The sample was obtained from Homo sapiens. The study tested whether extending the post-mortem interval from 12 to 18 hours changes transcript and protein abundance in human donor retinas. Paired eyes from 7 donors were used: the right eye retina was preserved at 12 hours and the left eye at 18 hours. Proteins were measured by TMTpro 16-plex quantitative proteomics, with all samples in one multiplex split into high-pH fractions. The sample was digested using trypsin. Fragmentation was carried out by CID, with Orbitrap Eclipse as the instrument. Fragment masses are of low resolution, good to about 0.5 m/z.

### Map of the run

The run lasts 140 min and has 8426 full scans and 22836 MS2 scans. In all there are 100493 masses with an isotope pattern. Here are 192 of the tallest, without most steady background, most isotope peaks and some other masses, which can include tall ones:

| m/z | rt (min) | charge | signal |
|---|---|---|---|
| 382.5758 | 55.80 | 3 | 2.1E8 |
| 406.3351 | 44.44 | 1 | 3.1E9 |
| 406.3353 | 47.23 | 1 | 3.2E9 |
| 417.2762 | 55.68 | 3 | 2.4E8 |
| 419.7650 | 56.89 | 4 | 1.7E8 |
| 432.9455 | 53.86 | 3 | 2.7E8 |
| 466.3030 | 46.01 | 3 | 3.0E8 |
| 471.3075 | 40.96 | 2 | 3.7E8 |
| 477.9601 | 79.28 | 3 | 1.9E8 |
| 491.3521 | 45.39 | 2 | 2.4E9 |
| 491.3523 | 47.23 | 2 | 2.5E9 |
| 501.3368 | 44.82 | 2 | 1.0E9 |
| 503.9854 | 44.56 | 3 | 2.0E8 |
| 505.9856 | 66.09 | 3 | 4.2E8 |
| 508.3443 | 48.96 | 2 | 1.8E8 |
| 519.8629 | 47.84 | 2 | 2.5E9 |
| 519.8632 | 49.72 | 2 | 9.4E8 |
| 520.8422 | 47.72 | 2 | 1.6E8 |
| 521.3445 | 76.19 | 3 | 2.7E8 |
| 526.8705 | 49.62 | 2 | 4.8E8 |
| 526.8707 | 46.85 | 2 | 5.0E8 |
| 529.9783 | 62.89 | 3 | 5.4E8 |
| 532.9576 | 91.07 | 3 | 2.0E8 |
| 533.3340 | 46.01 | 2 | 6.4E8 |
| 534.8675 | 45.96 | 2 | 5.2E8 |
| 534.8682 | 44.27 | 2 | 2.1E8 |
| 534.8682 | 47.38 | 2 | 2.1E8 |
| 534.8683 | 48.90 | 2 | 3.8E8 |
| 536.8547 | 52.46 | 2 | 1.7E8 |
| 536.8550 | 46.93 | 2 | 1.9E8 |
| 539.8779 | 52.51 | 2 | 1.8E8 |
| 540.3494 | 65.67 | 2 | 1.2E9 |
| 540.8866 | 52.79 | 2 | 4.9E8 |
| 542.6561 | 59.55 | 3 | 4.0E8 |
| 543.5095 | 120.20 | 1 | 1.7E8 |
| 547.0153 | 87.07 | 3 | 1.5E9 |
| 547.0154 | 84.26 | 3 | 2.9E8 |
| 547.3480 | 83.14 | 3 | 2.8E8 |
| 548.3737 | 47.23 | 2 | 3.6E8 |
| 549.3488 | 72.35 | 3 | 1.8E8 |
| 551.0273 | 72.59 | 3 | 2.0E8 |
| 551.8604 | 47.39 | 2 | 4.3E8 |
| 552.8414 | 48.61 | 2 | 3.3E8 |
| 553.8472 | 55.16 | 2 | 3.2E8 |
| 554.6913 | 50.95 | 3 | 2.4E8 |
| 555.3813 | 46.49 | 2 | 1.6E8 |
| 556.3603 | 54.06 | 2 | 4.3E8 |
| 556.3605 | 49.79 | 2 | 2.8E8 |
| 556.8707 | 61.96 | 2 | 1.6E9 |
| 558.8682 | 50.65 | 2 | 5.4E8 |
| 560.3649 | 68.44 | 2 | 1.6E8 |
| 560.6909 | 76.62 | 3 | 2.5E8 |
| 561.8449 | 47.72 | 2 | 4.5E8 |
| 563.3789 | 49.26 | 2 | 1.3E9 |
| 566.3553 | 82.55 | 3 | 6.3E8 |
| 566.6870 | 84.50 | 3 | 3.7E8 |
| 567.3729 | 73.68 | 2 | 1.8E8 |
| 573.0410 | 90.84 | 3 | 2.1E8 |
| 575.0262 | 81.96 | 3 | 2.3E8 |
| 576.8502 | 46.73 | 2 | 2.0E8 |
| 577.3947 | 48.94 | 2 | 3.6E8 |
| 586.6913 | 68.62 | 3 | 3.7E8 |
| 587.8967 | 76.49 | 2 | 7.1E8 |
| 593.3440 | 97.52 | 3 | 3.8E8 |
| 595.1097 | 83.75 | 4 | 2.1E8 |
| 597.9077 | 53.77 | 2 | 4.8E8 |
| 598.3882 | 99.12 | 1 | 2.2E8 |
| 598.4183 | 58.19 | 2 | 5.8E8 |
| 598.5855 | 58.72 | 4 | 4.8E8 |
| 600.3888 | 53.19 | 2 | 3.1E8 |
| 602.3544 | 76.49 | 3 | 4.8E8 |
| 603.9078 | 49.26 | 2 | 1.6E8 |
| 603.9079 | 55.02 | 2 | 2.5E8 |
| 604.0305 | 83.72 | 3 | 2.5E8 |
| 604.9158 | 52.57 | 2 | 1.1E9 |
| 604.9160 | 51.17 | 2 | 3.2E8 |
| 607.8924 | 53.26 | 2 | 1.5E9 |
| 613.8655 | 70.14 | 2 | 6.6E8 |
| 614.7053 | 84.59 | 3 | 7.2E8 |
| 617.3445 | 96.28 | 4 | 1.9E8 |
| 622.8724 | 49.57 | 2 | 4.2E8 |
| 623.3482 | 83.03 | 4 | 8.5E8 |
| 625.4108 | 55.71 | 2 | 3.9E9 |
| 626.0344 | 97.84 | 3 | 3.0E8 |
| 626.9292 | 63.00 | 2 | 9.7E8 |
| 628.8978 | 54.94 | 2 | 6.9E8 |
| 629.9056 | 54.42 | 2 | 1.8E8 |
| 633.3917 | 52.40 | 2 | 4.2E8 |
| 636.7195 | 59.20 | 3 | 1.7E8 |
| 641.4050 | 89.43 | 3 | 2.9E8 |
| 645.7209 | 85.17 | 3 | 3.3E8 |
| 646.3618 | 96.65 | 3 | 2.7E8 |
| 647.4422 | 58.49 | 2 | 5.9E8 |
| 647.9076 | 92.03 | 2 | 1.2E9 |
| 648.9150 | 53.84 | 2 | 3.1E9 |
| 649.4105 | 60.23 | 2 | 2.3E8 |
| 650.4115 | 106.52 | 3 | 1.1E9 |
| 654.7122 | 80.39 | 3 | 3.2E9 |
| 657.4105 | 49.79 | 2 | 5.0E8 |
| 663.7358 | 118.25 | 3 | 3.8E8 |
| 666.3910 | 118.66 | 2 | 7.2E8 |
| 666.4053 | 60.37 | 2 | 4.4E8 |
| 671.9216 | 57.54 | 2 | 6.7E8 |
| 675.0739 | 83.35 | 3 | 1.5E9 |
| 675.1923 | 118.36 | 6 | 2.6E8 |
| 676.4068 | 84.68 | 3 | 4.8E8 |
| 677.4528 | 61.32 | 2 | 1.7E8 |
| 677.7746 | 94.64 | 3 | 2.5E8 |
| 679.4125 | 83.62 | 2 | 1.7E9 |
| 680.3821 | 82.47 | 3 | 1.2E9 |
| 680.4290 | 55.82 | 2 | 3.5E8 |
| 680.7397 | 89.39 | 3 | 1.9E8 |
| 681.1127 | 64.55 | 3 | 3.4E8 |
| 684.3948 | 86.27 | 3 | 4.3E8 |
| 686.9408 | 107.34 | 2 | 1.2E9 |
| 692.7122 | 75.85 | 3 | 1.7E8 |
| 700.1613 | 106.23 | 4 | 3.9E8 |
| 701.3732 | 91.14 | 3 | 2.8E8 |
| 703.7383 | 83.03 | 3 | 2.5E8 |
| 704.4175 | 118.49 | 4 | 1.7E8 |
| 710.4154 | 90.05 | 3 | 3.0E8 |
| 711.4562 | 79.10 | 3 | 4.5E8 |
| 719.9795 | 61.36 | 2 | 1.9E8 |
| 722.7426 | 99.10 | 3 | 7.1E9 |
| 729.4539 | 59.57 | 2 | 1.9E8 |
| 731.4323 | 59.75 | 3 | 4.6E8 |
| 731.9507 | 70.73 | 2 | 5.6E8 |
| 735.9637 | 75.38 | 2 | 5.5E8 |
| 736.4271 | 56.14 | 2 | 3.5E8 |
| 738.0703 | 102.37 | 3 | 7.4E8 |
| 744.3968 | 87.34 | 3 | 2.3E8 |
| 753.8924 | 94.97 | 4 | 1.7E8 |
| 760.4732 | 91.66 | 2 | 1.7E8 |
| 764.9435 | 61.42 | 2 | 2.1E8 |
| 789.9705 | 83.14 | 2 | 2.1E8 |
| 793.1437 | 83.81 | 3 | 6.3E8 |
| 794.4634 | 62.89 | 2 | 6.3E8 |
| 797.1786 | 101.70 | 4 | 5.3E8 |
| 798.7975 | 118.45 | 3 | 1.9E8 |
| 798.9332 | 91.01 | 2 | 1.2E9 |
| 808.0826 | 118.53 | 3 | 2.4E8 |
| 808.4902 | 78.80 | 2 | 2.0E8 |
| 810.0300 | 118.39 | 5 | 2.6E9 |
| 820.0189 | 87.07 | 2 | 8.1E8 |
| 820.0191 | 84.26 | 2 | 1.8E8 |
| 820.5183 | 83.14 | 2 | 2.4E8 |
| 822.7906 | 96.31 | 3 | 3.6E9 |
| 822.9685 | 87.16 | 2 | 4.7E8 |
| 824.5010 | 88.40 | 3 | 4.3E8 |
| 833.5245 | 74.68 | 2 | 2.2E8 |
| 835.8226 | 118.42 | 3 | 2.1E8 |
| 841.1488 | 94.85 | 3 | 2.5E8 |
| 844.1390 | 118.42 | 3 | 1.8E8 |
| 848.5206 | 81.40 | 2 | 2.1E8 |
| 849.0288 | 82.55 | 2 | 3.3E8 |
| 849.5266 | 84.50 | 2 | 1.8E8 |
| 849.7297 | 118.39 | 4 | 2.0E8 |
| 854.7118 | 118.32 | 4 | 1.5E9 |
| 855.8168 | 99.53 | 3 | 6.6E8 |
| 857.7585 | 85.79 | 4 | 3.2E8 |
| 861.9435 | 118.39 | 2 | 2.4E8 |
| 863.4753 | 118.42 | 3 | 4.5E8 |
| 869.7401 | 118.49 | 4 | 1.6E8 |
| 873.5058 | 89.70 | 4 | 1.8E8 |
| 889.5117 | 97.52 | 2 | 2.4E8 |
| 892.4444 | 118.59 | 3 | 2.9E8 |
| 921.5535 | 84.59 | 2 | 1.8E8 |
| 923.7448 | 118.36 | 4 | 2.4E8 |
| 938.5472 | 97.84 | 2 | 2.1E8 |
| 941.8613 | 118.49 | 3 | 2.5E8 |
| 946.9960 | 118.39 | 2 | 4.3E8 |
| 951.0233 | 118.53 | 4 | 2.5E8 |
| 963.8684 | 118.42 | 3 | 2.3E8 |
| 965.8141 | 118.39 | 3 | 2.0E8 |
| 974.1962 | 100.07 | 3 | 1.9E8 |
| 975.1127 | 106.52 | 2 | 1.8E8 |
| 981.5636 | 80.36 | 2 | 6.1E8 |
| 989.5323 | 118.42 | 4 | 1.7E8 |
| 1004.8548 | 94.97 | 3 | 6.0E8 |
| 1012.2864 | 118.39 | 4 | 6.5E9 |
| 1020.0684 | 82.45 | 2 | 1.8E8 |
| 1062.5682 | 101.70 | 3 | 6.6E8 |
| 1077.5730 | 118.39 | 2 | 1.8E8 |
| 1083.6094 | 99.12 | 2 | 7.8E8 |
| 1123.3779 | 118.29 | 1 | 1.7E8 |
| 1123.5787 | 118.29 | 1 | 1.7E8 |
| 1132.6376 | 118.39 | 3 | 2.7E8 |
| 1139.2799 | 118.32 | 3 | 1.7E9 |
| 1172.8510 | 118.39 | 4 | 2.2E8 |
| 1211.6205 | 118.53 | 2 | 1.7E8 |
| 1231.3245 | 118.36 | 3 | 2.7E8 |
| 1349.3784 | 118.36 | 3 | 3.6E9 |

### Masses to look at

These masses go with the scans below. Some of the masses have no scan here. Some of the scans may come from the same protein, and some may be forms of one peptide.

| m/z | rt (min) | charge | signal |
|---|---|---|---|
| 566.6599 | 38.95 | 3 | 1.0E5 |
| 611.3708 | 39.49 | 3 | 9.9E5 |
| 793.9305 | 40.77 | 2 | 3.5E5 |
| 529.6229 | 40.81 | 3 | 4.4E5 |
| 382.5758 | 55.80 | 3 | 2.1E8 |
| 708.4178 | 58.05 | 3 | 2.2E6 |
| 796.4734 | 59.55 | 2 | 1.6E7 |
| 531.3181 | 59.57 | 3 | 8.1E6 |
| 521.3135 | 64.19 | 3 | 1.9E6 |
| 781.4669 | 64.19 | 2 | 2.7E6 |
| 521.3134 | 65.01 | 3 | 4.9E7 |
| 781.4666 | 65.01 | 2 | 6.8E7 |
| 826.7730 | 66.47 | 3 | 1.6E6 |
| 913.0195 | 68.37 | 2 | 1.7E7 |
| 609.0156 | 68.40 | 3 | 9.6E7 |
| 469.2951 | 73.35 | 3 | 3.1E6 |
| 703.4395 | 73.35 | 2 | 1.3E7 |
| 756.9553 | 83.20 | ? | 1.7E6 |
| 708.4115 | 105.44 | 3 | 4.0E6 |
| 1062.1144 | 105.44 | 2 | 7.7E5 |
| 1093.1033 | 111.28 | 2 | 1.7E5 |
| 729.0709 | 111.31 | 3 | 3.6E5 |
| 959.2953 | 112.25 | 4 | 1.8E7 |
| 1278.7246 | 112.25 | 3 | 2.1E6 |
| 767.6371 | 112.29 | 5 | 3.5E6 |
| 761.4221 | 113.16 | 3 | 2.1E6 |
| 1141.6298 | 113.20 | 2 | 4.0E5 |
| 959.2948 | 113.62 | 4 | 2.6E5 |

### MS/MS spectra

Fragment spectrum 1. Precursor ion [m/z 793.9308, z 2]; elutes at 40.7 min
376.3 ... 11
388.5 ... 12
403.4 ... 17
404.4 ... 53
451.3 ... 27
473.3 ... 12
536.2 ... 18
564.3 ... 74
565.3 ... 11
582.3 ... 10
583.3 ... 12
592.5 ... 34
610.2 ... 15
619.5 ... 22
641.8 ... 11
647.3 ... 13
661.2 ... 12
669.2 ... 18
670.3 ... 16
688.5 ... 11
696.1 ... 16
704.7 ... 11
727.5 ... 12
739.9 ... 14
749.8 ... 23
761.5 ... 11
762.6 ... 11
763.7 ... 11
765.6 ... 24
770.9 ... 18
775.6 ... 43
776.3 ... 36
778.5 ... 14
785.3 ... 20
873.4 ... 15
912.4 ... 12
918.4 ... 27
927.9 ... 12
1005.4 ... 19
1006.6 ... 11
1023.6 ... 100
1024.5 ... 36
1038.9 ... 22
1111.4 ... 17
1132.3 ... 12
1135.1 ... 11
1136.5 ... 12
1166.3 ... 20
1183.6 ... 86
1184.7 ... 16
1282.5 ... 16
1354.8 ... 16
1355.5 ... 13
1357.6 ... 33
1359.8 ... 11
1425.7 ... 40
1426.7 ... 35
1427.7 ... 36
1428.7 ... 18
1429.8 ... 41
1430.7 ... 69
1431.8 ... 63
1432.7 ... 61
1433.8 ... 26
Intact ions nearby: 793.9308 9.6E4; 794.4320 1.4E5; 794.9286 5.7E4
Peak assignments: 451.3 y1; 582.3 y2; 1023.6 y6; 1183.6 y7; 592.5 y7++; 404.4 b1; 564.3 b2; 918.4 b5; 1005.4 b6; 1136.5 b7; 376.3 a1; 565.3 b2 M+1; 1024.5 y6 M+1; 1184.7 y7 M+1
ID: (tmtpro)-VC(cam)PQESMK(tmtpro), very high
From: Interphotoreceptor matrix proteoglycan 1 (IMPG1, Q17R60)

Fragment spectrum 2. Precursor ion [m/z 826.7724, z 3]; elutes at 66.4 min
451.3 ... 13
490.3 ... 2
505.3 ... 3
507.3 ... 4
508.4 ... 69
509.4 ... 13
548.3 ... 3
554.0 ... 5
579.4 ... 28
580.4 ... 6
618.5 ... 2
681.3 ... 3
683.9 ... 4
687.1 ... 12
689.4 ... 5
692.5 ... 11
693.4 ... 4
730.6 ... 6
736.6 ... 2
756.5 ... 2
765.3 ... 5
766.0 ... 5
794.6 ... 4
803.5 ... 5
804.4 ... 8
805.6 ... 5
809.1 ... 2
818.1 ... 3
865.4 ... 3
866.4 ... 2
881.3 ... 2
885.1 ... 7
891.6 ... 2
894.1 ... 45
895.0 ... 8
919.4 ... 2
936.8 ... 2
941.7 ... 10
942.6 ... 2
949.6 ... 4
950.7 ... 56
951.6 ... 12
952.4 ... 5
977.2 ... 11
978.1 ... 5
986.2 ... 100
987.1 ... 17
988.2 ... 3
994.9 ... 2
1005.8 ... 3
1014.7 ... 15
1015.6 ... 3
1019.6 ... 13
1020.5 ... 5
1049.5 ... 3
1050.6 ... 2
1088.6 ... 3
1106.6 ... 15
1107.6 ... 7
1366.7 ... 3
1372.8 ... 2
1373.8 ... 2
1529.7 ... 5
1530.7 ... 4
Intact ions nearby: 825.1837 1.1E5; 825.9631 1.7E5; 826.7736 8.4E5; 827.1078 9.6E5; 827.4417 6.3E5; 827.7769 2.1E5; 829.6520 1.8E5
Peak assignments: 451.3 y1; 508.4 y2; 579.4 y3; 692.5 y4; 949.6 y6; 1372.8 y9; 687.1 y9++; 730.6 y10++; 794.6 y11++; 505.3 b2; 618.5 b3; 689.4 b4; 804.4 b5; 891.6 b6; 1019.6 b7; 1106.6 b8; 554.0 b8++; 1366.7 b10; 683.9 b10++; 1529.7 b11; 894.1 b13++; 950.7 b14++; 986.2 b15++; 1014.7 b16++; 490.3 y2-H2O; 803.5 y5-H2O; 1088.6 b8-H2O; 941.7 b14-H2O++; 977.2 b15-H2O++; 509.4 y2 M+1; 580.4 y3 M+1; 693.4 y4 M+1; 1020.5 b7 M+1; 1107.6 b8 M+1; 1373.8 y9 M+1; 1530.7 b11 M+1
ID: (tmtpro)-AELADSQSPYYQELAGK(tmtpro), very high
From: Interphotoreceptor matrix proteoglycan 1 (IMPG1, Q17R60)

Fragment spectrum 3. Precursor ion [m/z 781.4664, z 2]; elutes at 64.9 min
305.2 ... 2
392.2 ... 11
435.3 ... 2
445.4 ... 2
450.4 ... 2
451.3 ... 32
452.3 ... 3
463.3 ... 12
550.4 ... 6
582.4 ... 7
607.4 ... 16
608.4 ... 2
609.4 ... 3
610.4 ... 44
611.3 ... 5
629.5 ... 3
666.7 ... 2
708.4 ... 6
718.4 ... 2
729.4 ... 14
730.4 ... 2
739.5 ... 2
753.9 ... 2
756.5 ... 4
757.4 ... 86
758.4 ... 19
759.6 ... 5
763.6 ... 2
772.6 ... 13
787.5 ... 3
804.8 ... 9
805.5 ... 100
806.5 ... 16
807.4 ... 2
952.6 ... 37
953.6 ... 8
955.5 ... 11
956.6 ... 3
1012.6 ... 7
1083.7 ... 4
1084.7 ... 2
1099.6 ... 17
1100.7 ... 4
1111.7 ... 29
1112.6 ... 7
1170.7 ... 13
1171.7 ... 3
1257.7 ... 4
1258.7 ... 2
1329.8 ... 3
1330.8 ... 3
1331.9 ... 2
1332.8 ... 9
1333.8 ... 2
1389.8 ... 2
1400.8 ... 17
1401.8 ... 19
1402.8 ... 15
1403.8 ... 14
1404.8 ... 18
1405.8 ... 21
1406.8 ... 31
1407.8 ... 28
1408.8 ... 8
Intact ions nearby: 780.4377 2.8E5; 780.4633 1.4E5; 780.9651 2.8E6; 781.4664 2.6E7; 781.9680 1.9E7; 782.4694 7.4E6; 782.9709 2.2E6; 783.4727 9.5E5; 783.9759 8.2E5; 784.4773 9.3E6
Peak assignments: 451.3 y1; 550.4 y2; 607.4 y3; 708.4 y4; 805.5 y5; 952.6 y6; 1099.6 y7; 1170.7 y8; 392.2 b1; 463.3 b2; 610.4 b3; 757.4 b4; 955.5 b6; 1012.6 b7; 1111.7 b8; 787.5 y5-H2O; 445.4 b2-H2O; 739.5 b4-H2O; 435.3 a2; 582.4 a3; 729.4 a4; 1083.7 a8; 772.6 precursor-H2O++; 452.3 y1 M+1; 608.4 y3 M+1; 611.3 b3 M+1; 758.4 b4 M+1; 806.5 y5 M+1; 953.6 y6 M+1; 956.6 b6 M+1; 1100.7 y7 M+1; 1112.6 b8 M+1; 1171.7 y8 M+1
ID: (tmtpro)-SAFFPTGVK(tmtpro), very high
From: Interphotoreceptor matrix proteoglycan 1 (IMPG1, Q17R60)

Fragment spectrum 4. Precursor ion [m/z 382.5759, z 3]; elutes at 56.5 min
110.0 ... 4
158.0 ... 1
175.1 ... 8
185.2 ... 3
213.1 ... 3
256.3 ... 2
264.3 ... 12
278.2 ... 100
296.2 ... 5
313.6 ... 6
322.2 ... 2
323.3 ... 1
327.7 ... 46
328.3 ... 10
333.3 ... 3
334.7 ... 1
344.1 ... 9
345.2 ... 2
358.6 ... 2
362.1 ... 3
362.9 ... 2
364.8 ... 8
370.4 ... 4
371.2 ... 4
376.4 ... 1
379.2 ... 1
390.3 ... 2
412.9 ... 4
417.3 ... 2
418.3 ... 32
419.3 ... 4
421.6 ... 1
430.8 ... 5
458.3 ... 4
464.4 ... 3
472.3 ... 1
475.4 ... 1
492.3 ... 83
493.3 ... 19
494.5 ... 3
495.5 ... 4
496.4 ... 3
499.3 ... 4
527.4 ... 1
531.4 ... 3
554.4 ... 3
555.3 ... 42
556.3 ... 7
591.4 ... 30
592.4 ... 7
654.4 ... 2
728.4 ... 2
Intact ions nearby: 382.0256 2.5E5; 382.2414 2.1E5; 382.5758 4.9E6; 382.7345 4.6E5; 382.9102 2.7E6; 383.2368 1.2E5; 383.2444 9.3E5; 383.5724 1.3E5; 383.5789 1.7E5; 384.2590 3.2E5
Peak assignments: 175.1 y1; 322.2 y2; 492.3 y4; 591.4 y5; 296.2 y5++; 728.4 y6; 364.8 y6++; 418.3 b1; 555.3 b2; 278.2 b2++; 327.7 b3++; 412.9 b5++; 362.1 y3-NH3; 110.0 imm H; 419.3 b1 M+1; 493.3 y4 M+1; 556.3 b2 M+1; 592.4 y5 M+1
ID: (tmtpro)-IHVLGFR, very high
From: Interphotoreceptor matrix proteoglycan 1 (IMPG1, Q17R60)

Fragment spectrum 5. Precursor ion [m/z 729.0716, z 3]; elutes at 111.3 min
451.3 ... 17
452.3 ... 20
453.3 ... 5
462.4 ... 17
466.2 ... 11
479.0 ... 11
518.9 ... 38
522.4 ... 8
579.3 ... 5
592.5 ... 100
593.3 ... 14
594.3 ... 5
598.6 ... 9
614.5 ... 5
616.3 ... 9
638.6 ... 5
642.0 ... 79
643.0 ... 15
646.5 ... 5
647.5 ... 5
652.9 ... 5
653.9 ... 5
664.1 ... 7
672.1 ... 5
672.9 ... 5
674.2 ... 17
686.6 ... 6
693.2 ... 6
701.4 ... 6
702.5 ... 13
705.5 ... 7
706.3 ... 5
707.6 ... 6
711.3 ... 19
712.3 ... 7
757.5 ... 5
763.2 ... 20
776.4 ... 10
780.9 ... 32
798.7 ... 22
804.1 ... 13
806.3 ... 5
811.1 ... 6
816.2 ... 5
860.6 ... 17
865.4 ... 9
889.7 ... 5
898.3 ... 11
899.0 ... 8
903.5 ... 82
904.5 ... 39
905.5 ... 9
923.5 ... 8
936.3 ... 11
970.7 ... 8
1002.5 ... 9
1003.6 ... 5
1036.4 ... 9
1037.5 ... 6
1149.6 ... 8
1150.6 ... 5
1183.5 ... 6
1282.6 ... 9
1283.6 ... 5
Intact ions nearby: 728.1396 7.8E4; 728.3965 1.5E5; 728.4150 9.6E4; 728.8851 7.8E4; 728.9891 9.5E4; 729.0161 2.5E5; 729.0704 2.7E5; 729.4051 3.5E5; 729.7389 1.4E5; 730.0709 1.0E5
Peak assignments: 466.2 y4; 579.3 y5; 806.3 y7; 903.5 y8; 452.3 y8++; 1002.5 y9; 1149.6 y10; 705.5 y12++; 776.4 b4; 923.5 b5; 462.4 b5++; 1036.4 b6; 518.9 b6++; 1183.5 b7; 592.5 b7++; 1282.6 b8; 642.0 b8++; 804.1 b11++; 860.6 b12++; 970.7 b14++; 904.5 y8 M+1; 1003.6 y9 M+1; 1037.5 b6 M+1; 1150.6 y10 M+1; 1283.6 b8 M+1
ID: (tmtpro)-DENIFLFVPNLIGYAR, very high
From: CDP-diacylglycerol--inositol 3-phosphatidyltransferase (CDIPT, O14735)

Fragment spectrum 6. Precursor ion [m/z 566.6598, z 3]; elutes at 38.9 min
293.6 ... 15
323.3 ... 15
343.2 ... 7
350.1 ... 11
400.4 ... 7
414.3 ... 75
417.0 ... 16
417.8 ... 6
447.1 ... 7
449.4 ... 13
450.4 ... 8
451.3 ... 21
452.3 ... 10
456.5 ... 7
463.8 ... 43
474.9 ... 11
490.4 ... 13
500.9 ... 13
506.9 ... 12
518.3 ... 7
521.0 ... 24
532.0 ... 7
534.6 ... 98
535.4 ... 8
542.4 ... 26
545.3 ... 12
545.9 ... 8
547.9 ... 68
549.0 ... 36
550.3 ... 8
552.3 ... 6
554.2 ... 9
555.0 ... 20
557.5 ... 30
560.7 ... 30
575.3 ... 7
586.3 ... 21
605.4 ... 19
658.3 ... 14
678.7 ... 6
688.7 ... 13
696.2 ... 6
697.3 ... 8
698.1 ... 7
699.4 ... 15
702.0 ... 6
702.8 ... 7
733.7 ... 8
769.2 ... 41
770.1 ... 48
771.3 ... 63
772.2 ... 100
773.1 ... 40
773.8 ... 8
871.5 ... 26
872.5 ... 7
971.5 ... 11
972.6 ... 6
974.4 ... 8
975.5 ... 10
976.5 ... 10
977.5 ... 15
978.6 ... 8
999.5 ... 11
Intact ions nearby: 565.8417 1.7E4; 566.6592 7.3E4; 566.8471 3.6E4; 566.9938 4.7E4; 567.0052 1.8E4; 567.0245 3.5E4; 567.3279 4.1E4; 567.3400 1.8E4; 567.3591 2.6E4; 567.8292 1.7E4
Peak assignments: 343.2 y3; 658.3 y6; 871.5 y8; 999.5 y9; 586.3 b3; 293.6 b3++; 699.4 b4; 350.1 b4++; 414.3 b5++; 463.8 b6++; 521.0 b7++; 678.7 b10++; 547.9 y10-H2O++; 560.7 precursor-H2O+++; 872.5 y8 M+1
ID: (tmtpro)-SGHLQVNTTLPAR, very high
From: RPE-retinal G protein-coupled receptor (RGR, P47804)

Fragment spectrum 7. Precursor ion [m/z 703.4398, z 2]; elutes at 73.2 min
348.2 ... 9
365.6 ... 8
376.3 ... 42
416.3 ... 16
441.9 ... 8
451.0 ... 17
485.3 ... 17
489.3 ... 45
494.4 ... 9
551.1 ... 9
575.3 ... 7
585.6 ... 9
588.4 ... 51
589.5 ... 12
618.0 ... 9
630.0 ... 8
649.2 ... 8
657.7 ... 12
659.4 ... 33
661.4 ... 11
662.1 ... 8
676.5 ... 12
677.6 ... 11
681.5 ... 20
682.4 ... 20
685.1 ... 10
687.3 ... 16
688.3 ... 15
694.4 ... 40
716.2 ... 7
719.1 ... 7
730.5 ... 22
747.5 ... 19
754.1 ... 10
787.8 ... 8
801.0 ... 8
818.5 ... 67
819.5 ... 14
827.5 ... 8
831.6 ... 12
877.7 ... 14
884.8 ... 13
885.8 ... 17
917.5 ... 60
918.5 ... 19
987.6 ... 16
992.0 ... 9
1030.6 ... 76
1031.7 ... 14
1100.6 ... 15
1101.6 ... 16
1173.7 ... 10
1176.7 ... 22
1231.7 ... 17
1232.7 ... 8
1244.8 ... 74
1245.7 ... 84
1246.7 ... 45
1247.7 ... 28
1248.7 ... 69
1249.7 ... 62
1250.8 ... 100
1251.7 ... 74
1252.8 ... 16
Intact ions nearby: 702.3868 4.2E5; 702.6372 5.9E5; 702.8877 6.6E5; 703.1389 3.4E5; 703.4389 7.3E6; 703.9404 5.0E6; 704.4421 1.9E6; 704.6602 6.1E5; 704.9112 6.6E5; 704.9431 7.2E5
Peak assignments: 575.3 y5; 676.5 y6; 747.5 y7; 818.5 y8; 917.5 y9; 1030.6 y10; 376.3 b1; 489.3 b2; 588.4 b3; 659.4 b4; 730.5 b5; 831.6 b6; 1231.7 b10; 987.6 b8-H2O; 1100.6 b9-H2O; 348.2 a1; 694.4 precursor-H2O++; 589.5 b3 M+1; 819.5 y8 M+1; 1031.7 y10 M+1; 1232.7 b10 M+1
ID: (tmtpro)-ALVAATSSLLR, very high
From: RPE-retinal G protein-coupled receptor (RGR, P47804)

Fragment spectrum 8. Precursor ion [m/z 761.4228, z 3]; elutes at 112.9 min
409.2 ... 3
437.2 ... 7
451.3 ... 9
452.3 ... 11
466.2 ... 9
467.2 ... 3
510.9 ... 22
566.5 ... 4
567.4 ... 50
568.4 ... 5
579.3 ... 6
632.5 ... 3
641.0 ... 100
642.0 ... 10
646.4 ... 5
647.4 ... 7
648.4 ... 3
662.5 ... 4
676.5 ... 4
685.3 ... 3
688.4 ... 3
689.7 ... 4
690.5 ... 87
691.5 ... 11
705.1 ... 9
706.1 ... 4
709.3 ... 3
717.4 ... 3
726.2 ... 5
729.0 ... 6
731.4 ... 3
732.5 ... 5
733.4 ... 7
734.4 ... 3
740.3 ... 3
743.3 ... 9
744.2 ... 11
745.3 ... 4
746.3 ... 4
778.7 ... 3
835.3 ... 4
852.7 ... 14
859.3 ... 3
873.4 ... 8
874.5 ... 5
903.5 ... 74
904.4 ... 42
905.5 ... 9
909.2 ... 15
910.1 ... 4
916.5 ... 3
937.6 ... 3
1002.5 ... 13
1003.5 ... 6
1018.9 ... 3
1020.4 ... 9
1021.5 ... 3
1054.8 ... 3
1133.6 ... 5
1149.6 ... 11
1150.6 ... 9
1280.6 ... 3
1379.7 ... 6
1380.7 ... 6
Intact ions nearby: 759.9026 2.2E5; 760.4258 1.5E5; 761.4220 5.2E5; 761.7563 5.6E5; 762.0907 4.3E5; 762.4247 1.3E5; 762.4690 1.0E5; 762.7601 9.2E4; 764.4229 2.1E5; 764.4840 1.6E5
Against scan 5, this peptide measures about 97.05 Da heavier. Recurring here: that scan's y4, y5, y8, y8++, y10 and y12++. Shifted by that mass, divided by the ion's charge: scan 5's b4 to 873.4 (b5 here), b5 to 1020.4 (b6 here), b5++ to 510.9 (b6++ here), b6 to 1133.6 (b7 here), b6++ to 567.4 (b7++ here).
Peak assignments: 409.2 y3; 466.2 y4; 579.3 y5; 903.5 y8; 452.3 y8++; 1149.6 y10; 705.1 y12++; 646.4 b3; 873.4 b5; 1020.4 b6; 510.9 b6++; 1133.6 b7; 567.4 b7++; 1280.6 b8; 641.0 b8++; 1379.7 b9; 690.5 b9++; 852.7 b12++; 909.2 b13++; 937.6 b14++; 743.3 b4-NH3; 1002.5 y9 or b6-H2O; 467.2 y4 M+1; 904.4 y8 M+1; 1021.5 b6 M+1; 1150.6 y10 M+1; 1380.7 b9 M+1
ID: (tmtpro)-PDENIFLFVPNLIGYAR, very high
From: CDP-diacylglycerol--inositol 3-phosphatidyltransferase (CDIPT, O14735)

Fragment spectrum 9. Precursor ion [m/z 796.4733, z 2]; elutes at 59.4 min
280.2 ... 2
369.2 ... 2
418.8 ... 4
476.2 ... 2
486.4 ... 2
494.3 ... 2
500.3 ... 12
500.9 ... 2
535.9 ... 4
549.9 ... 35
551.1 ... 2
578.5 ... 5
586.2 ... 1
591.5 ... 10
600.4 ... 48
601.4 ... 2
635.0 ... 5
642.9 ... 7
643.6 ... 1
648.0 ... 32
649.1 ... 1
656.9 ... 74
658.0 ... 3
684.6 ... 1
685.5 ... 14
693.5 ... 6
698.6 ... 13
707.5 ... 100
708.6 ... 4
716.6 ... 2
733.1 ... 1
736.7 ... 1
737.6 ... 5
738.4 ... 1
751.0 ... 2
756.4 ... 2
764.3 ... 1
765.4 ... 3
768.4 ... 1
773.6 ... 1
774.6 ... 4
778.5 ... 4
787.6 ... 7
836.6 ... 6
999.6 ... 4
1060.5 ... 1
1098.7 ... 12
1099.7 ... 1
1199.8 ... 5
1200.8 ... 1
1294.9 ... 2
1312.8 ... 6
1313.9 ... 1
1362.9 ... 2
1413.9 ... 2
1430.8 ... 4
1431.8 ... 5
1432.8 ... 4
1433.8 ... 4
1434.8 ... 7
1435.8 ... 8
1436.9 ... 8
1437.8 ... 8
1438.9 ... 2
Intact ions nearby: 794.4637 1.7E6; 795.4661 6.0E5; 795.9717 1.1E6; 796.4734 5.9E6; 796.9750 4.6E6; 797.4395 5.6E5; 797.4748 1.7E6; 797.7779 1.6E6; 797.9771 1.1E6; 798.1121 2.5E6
Peak assignments: 280.2 y2; 737.6 b1; 836.6 b2; 999.6 b3; 1098.7 b4; 549.9 b4++; 1199.8 b5; 600.4 b5++; 1312.8 b6; 656.9 b6++; 1413.9 b7; 707.5 b7++; 591.5 b5-H2O++; 1294.9 b6-H2O; 648.0 b6-H2O++; 698.6 b7-H2O++; 787.6 precursor-H2O++; 1099.7 b4 M+1; 1200.8 b5 M+1; 1313.9 b6 M+1
ID: (tmtpro)-K(tmtpro)VYVTLTC(cam), very high
From: S-arrestin (SAG, P10523)

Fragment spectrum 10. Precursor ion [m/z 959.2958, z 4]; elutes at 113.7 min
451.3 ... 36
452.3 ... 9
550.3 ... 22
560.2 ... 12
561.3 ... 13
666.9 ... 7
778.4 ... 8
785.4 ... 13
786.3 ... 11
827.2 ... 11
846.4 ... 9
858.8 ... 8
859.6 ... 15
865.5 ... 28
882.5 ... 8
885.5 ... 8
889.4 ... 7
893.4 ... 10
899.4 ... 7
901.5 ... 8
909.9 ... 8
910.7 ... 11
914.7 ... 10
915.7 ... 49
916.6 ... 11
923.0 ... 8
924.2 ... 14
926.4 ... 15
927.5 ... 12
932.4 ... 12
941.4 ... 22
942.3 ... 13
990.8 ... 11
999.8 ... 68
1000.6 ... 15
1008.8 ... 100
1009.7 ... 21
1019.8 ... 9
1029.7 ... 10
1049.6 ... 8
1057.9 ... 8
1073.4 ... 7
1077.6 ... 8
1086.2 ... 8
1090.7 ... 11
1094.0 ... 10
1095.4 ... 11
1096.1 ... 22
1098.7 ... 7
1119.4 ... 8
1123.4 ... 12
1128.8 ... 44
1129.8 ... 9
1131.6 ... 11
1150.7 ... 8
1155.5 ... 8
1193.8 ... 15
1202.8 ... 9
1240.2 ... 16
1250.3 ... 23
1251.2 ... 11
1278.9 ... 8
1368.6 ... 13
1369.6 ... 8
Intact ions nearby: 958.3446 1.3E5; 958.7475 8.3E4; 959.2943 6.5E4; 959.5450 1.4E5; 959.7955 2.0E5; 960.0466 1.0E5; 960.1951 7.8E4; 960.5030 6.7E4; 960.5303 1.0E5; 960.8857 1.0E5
Peak assignments: 451.3 y1; 550.3 y2; 778.4 y4; 865.5 y5; 1150.7 y8; 909.9 y14++; 1240.2 y20++; 785.4 b9++; 915.7 b11++; 1008.8 b13++; 1193.8 b16++; 1250.3 b17++; 999.8 b13-H2O++; 452.3 y1 M+1
ID: (tmtpro)-GLYGIK(tmtpro)DDVFLSVPC(cam)ILGQN(deam)GISDLVK(tmtpro), high
From: L-lactate dehydrogenase A chain (LDHA, P00338)

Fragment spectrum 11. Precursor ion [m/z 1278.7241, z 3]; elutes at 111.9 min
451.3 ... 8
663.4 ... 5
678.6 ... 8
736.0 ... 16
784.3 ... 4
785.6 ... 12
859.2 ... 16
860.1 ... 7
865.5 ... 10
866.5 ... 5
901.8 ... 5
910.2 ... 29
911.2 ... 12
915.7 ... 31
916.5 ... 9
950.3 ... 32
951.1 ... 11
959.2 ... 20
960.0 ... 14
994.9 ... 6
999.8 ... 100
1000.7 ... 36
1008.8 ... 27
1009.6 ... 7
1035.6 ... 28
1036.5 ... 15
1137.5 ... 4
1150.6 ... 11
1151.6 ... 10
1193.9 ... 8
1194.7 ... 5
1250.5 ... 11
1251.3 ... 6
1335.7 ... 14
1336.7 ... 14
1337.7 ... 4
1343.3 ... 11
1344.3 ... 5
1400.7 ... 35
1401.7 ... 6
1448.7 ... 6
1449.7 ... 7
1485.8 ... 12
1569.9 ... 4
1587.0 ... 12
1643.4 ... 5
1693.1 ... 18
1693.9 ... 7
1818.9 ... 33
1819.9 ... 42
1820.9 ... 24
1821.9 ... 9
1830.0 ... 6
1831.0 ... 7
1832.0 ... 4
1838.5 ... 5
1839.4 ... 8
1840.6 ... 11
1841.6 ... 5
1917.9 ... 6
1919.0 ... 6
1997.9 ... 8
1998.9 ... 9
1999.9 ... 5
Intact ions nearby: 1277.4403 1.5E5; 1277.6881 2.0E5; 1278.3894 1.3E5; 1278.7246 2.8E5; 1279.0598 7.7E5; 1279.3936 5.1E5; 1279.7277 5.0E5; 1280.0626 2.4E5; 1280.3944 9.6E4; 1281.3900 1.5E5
Same neutral mass as scan 10, at another charge, but 2 min earlier. Shared peaks include that scan's b11++, b13++, b16++, b17++, y1, y5, y8 and y14++.
Peak assignments: 451.3 y1; 663.4 y3; 865.5 y5; 1035.6 y7; 1150.6 y8; 1335.7 y10; 1448.7 y11; 1818.9 y14; 910.2 y14++; 1917.9 y15; 1009.6 y22+++; 678.6 b7++; 736.0 b8++; 1569.9 b9; 785.6 b9++; 859.2 b10++; 1830.0 b11; 915.7 b11++; 1008.8 b13++; 1193.9 b16++; 1250.5 b17++; 1400.7 b20++; 1485.8 b22++; 999.8 b13-H2O++; 950.3 b12-H2O++ or y15-H2O++; 959.2 b12++ or y15++; 866.5 y5 M+1; 1036.5 y7 M+1; 1151.6 y8 M+1; 1336.7 y10 M+1; 1449.7 y11 M+1; 1819.9 y14 M+1; 1831.0 b11 M+1; 1919.0 y15 M+1
ID: (tmtpro)-GLYGIK(tmtpro)DDVFLSVPC(cam)ILGQN(deam)GISDLVK(tmtpro), high
From: L-lactate dehydrogenase A chain (LDHA, P00338)

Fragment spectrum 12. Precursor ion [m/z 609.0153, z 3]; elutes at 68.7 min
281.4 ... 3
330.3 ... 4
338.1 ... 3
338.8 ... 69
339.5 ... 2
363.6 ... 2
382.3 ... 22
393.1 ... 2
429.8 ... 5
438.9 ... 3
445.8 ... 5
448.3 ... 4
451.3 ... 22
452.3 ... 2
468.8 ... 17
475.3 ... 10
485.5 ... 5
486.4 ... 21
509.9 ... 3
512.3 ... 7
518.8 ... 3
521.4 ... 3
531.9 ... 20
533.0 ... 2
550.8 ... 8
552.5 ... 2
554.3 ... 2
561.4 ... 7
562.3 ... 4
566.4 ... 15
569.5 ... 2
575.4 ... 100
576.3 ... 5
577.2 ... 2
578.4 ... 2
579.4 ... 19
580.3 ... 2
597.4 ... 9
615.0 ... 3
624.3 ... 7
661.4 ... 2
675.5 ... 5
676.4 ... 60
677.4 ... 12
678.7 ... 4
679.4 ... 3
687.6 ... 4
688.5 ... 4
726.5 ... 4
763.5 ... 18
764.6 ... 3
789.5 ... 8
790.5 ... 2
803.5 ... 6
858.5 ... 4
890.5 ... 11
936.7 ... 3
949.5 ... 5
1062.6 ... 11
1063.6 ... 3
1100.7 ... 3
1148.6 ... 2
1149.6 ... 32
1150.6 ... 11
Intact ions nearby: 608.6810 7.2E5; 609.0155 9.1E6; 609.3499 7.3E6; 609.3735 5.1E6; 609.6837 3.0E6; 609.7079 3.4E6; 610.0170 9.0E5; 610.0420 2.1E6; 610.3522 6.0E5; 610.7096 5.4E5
Peak assignments: 451.3 y1; 579.4 y2; 676.4 y3; 338.8 y3++; 763.5 y4; 382.3 y4++; 438.9 y5++; 518.8 y6++; 475.3 b2; 661.4 b3; 789.5 b4; 949.5 b5; 1062.6 b6; 531.9 b6++; 1149.6 b7; 575.4 b7++; 566.4 b7-H2O++; 452.3 y1 M+1; 580.3 y2 M+1; 677.4 y3 M+1; 764.6 y4 M+1; 790.5 b4 M+1; 1063.6 b6 M+1; 1150.6 b7 M+1
ID: (tmtpro)-GIWQC(cam)LSPQK(tmtpro), very high
From: RPE-retinal G protein-coupled receptor (RGR, P47804)

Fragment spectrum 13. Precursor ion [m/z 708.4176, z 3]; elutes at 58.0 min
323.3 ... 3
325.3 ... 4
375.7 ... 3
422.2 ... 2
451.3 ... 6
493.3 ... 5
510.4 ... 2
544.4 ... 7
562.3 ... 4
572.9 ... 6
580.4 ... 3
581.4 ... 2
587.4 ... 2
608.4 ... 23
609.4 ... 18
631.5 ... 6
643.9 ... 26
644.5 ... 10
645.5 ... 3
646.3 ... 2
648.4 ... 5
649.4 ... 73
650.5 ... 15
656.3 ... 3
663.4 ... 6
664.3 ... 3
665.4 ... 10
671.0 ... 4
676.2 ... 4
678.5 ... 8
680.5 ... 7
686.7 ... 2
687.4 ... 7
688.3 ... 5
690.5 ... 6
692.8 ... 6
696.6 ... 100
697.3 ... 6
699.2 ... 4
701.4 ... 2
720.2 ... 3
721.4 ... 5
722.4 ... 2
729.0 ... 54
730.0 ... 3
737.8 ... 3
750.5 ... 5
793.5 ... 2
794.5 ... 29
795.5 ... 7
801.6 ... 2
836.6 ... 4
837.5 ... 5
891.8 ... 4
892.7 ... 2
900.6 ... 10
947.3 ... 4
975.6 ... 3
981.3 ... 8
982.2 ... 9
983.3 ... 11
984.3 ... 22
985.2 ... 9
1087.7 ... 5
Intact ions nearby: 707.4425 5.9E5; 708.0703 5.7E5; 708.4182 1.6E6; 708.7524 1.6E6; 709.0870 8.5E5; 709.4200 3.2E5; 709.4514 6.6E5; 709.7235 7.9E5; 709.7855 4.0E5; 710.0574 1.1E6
Peak assignments: 451.3 y1; 649.4 y3; 750.5 y4; 837.5 y5; 665.4 y11++; 794.5 b4; 1087.7 b7; 643.9 b10++; 678.5 b11-H2O++; 729.0 b12-H2O++; 650.5 y3 M+1; 795.5 b4 M+1
ID: (tmtpro)-VQVYPPVGAASTPTK(tmtpro), very high
From: S-arrestin (SAG, P10523)

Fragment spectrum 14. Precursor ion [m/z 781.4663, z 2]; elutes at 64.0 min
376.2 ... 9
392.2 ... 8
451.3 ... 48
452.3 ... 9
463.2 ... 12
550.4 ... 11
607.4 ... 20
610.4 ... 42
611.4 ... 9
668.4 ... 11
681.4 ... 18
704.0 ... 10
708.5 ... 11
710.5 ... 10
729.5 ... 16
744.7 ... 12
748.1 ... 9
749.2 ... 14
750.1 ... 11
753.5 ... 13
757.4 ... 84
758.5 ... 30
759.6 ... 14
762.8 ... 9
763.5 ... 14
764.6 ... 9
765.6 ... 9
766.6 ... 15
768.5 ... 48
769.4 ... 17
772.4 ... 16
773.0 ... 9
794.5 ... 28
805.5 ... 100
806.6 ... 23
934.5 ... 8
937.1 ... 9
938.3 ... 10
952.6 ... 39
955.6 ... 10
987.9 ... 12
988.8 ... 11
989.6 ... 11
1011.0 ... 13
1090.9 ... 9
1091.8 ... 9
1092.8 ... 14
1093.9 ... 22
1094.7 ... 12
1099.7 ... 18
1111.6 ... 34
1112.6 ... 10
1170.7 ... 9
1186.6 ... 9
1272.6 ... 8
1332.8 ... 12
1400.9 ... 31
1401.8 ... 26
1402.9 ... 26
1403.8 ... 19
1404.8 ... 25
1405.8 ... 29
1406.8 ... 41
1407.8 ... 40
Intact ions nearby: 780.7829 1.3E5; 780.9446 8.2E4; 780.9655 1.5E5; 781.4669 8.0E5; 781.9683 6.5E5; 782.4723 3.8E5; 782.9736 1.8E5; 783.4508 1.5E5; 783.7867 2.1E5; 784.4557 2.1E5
Same precursor as scan 3. Shared peaks include that scan's y1, y2, y3, y4, y5, y6, y7 and y8.
Peak assignments: 451.3 y1; 550.4 y2; 607.4 y3; 708.5 y4; 805.5 y5; 952.6 y6; 1099.7 y7; 1170.7 y8; 392.2 b1; 463.2 b2; 610.4 b3; 757.4 b4; 955.6 b6; 1111.6 b8; 729.5 a4; 772.4 precursor-H2O++; 452.3 y1 M+1; 611.4 b3 M+1; 758.5 b4 M+1; 806.6 y5 M+1; 1112.6 b8 M+1
ID: (tmtpro)-SAFFPTGVK(tmtpro), very high
From: Interphotoreceptor matrix proteoglycan 1 (IMPG1, Q17R60)

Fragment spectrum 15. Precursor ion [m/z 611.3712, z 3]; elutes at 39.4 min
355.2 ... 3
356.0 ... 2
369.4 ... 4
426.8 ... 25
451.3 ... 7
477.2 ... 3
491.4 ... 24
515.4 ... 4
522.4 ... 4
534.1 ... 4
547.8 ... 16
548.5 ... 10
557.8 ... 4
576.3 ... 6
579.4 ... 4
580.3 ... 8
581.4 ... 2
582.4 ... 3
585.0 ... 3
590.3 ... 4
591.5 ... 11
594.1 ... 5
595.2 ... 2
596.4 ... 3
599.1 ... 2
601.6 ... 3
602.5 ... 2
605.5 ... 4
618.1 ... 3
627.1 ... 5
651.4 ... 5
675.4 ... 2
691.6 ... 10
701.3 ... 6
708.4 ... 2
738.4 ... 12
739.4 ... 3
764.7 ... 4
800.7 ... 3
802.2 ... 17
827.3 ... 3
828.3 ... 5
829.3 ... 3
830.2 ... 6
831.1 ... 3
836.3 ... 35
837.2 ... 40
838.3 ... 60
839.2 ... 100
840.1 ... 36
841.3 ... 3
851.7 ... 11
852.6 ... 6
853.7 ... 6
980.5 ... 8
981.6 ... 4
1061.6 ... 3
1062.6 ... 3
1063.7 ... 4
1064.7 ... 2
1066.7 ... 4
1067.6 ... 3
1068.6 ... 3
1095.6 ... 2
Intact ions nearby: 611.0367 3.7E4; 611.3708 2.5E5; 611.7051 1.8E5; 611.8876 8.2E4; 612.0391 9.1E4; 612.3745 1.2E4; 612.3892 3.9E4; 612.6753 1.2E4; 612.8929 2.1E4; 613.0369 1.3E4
Peak assignments: 451.3 y1; 580.3 y2; 651.4 y3; 738.4 y4; 851.7 y5; 980.5 y6; 1095.6 y7; 548.5 y7++; 547.8 b4++; 591.5 b5++; 691.6 b7++; 581.4 y2 M+1; 739.4 y4 M+1
ID: (tmtpro)-K(tmtpro)DEISAEK(tmtpro), very high
From: Interphotoreceptor matrix proteoglycan 1 (IMPG1, Q17R60)

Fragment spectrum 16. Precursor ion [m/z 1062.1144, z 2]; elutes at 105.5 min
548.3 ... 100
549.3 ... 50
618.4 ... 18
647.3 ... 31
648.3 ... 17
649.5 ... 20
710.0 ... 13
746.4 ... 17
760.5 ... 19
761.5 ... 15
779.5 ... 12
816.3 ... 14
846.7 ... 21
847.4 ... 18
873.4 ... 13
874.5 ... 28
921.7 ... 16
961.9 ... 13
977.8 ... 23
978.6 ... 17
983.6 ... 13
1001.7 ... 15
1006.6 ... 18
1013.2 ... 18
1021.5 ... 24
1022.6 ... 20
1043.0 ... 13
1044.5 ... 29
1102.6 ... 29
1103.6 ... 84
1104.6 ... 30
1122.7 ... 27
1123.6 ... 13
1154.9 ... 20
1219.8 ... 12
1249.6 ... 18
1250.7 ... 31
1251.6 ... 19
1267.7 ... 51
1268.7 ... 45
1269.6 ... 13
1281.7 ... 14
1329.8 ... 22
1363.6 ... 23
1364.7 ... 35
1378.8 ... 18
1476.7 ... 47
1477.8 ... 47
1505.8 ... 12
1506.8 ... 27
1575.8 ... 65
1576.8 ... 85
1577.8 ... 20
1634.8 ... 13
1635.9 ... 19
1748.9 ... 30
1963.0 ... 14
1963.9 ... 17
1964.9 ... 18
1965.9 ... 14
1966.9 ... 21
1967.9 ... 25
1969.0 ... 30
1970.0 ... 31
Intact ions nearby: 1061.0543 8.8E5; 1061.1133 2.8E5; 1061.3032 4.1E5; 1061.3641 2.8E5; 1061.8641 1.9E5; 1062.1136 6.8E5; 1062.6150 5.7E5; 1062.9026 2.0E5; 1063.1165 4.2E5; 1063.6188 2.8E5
Peak assignments: 548.3 y4; 647.3 y5; 760.5 y6; 873.4 y7; 1001.7 y8; 1102.6 y9; 1249.6 y10; 1505.8 y12; 1634.8 y13; 618.4 b3; 746.4 b4; 1021.5 b6; 1122.7 b7; 1250.7 b8; 1363.6 b9; 1476.7 b10; 1575.8 b11; 983.6 y8-H2O; 874.5 b5 or y14++; 1123.6 b7 M+1; 1251.6 b8 M+1; 1477.8 b10 M+1
ID: (tmtpro)-ALEQQFTQLLVPYLR, very high
From: Interphotoreceptor matrix proteoglycan 1 (IMPG1, Q17R60)

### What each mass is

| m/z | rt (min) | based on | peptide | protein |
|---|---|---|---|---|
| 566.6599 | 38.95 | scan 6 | (tmtpro)-SGHLQVNTTLPAR | RGR |
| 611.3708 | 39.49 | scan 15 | (tmtpro)-K(tmtpro)DEISAEK(tmtpro) | IMPG1 |
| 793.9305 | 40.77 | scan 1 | (tmtpro)-VC(cam)PQESMK(tmtpro) | IMPG1 |
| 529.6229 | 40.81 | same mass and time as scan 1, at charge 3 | (tmtpro)-VC(cam)PQESMK(tmtpro) | IMPG1 |
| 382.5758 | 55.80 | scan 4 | (tmtpro)-IHVLGFR | IMPG1 |
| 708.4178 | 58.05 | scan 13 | (tmtpro)-VQVYPPVGAASTPTK(tmtpro) | SAG |
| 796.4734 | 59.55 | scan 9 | (tmtpro)-K(tmtpro)VYVTLTC(cam) | SAG |
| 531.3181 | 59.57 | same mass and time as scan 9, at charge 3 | (tmtpro)-K(tmtpro)VYVTLTC(cam) | SAG |
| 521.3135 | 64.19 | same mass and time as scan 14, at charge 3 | (tmtpro)-SAFFPTGVK(tmtpro) | IMPG1 |
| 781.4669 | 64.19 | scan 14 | (tmtpro)-SAFFPTGVK(tmtpro) | IMPG1 |
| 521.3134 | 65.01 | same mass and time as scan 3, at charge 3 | (tmtpro)-SAFFPTGVK(tmtpro) | IMPG1 |
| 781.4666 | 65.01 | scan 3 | (tmtpro)-SAFFPTGVK(tmtpro) | IMPG1 |
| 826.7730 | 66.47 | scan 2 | (tmtpro)-AELADSQSPYYQELAGK(tmtpro) | IMPG1 |
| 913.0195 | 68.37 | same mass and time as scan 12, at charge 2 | (tmtpro)-GIWQC(cam)LSPQK(tmtpro) | RGR |
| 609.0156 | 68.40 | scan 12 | (tmtpro)-GIWQC(cam)LSPQK(tmtpro) | RGR |
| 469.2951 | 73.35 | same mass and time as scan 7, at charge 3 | (tmtpro)-ALVAATSSLLR | RGR |
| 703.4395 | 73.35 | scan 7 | (tmtpro)-ALVAATSSLLR | RGR |
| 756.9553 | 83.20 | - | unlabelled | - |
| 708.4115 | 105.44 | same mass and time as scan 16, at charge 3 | (tmtpro)-ALEQQFTQLLVPYLR | IMPG1 |
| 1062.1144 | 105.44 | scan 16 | (tmtpro)-ALEQQFTQLLVPYLR | IMPG1 |
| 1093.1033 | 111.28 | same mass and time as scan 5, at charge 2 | (tmtpro)-DENIFLFVPNLIGYAR | CDIPT |
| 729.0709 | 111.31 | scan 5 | (tmtpro)-DENIFLFVPNLIGYAR | CDIPT |
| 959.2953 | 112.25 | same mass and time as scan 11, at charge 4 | (tmtpro)-GLYGIK(tmtpro)DDVFLSVPC(cam)ILGQN(deam)GISDLVK(tmtpro) | LDHA |
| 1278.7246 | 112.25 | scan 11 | (tmtpro)-GLYGIK(tmtpro)DDVFLSVPC(cam)ILGQN(deam)GISDLVK(tmtpro) | LDHA |
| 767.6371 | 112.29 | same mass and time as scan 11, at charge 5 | (tmtpro)-GLYGIK(tmtpro)DDVFLSVPC(cam)ILGQN(deam)GISDLVK(tmtpro) | LDHA |
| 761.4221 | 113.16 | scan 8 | (tmtpro)-PDENIFLFVPNLIGYAR | CDIPT |
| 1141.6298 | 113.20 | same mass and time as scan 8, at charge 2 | (tmtpro)-PDENIFLFVPNLIGYAR | CDIPT |
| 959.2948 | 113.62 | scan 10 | (tmtpro)-GLYGIK(tmtpro)DDVFLSVPC(cam)ILGQN(deam)GISDLVK(tmtpro) | LDHA |

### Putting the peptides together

- Scans 1, 2, 3, 4, 14, 15 and 16: 6 peptides of Interphotoreceptor matrix proteoglycan 1 (IMPG1, Q17R60). These scans cover residues 71-87, 167-174, 249-265, 283-289 and 600-614 of its 797 residues.
- Scans 5 and 8: 2 peptides of CDP-diacylglycerol--inositol 3-phosphatidyltransferase (CDIPT, O14735). These scans cover residues 2-18 of its 213 residues.
- Scans 6, 7 and 12: 3 peptides of RPE-retinal G protein-coupled receptor (RGR, P47804). These scans cover residues 69-79, 206-218 and 275-284 of its 291 residues.
- Scans 9 and 13: 2 peptides of S-arrestin (SAG, P10523). These scans cover residues 60-67 and 92-106 of its 405 residues.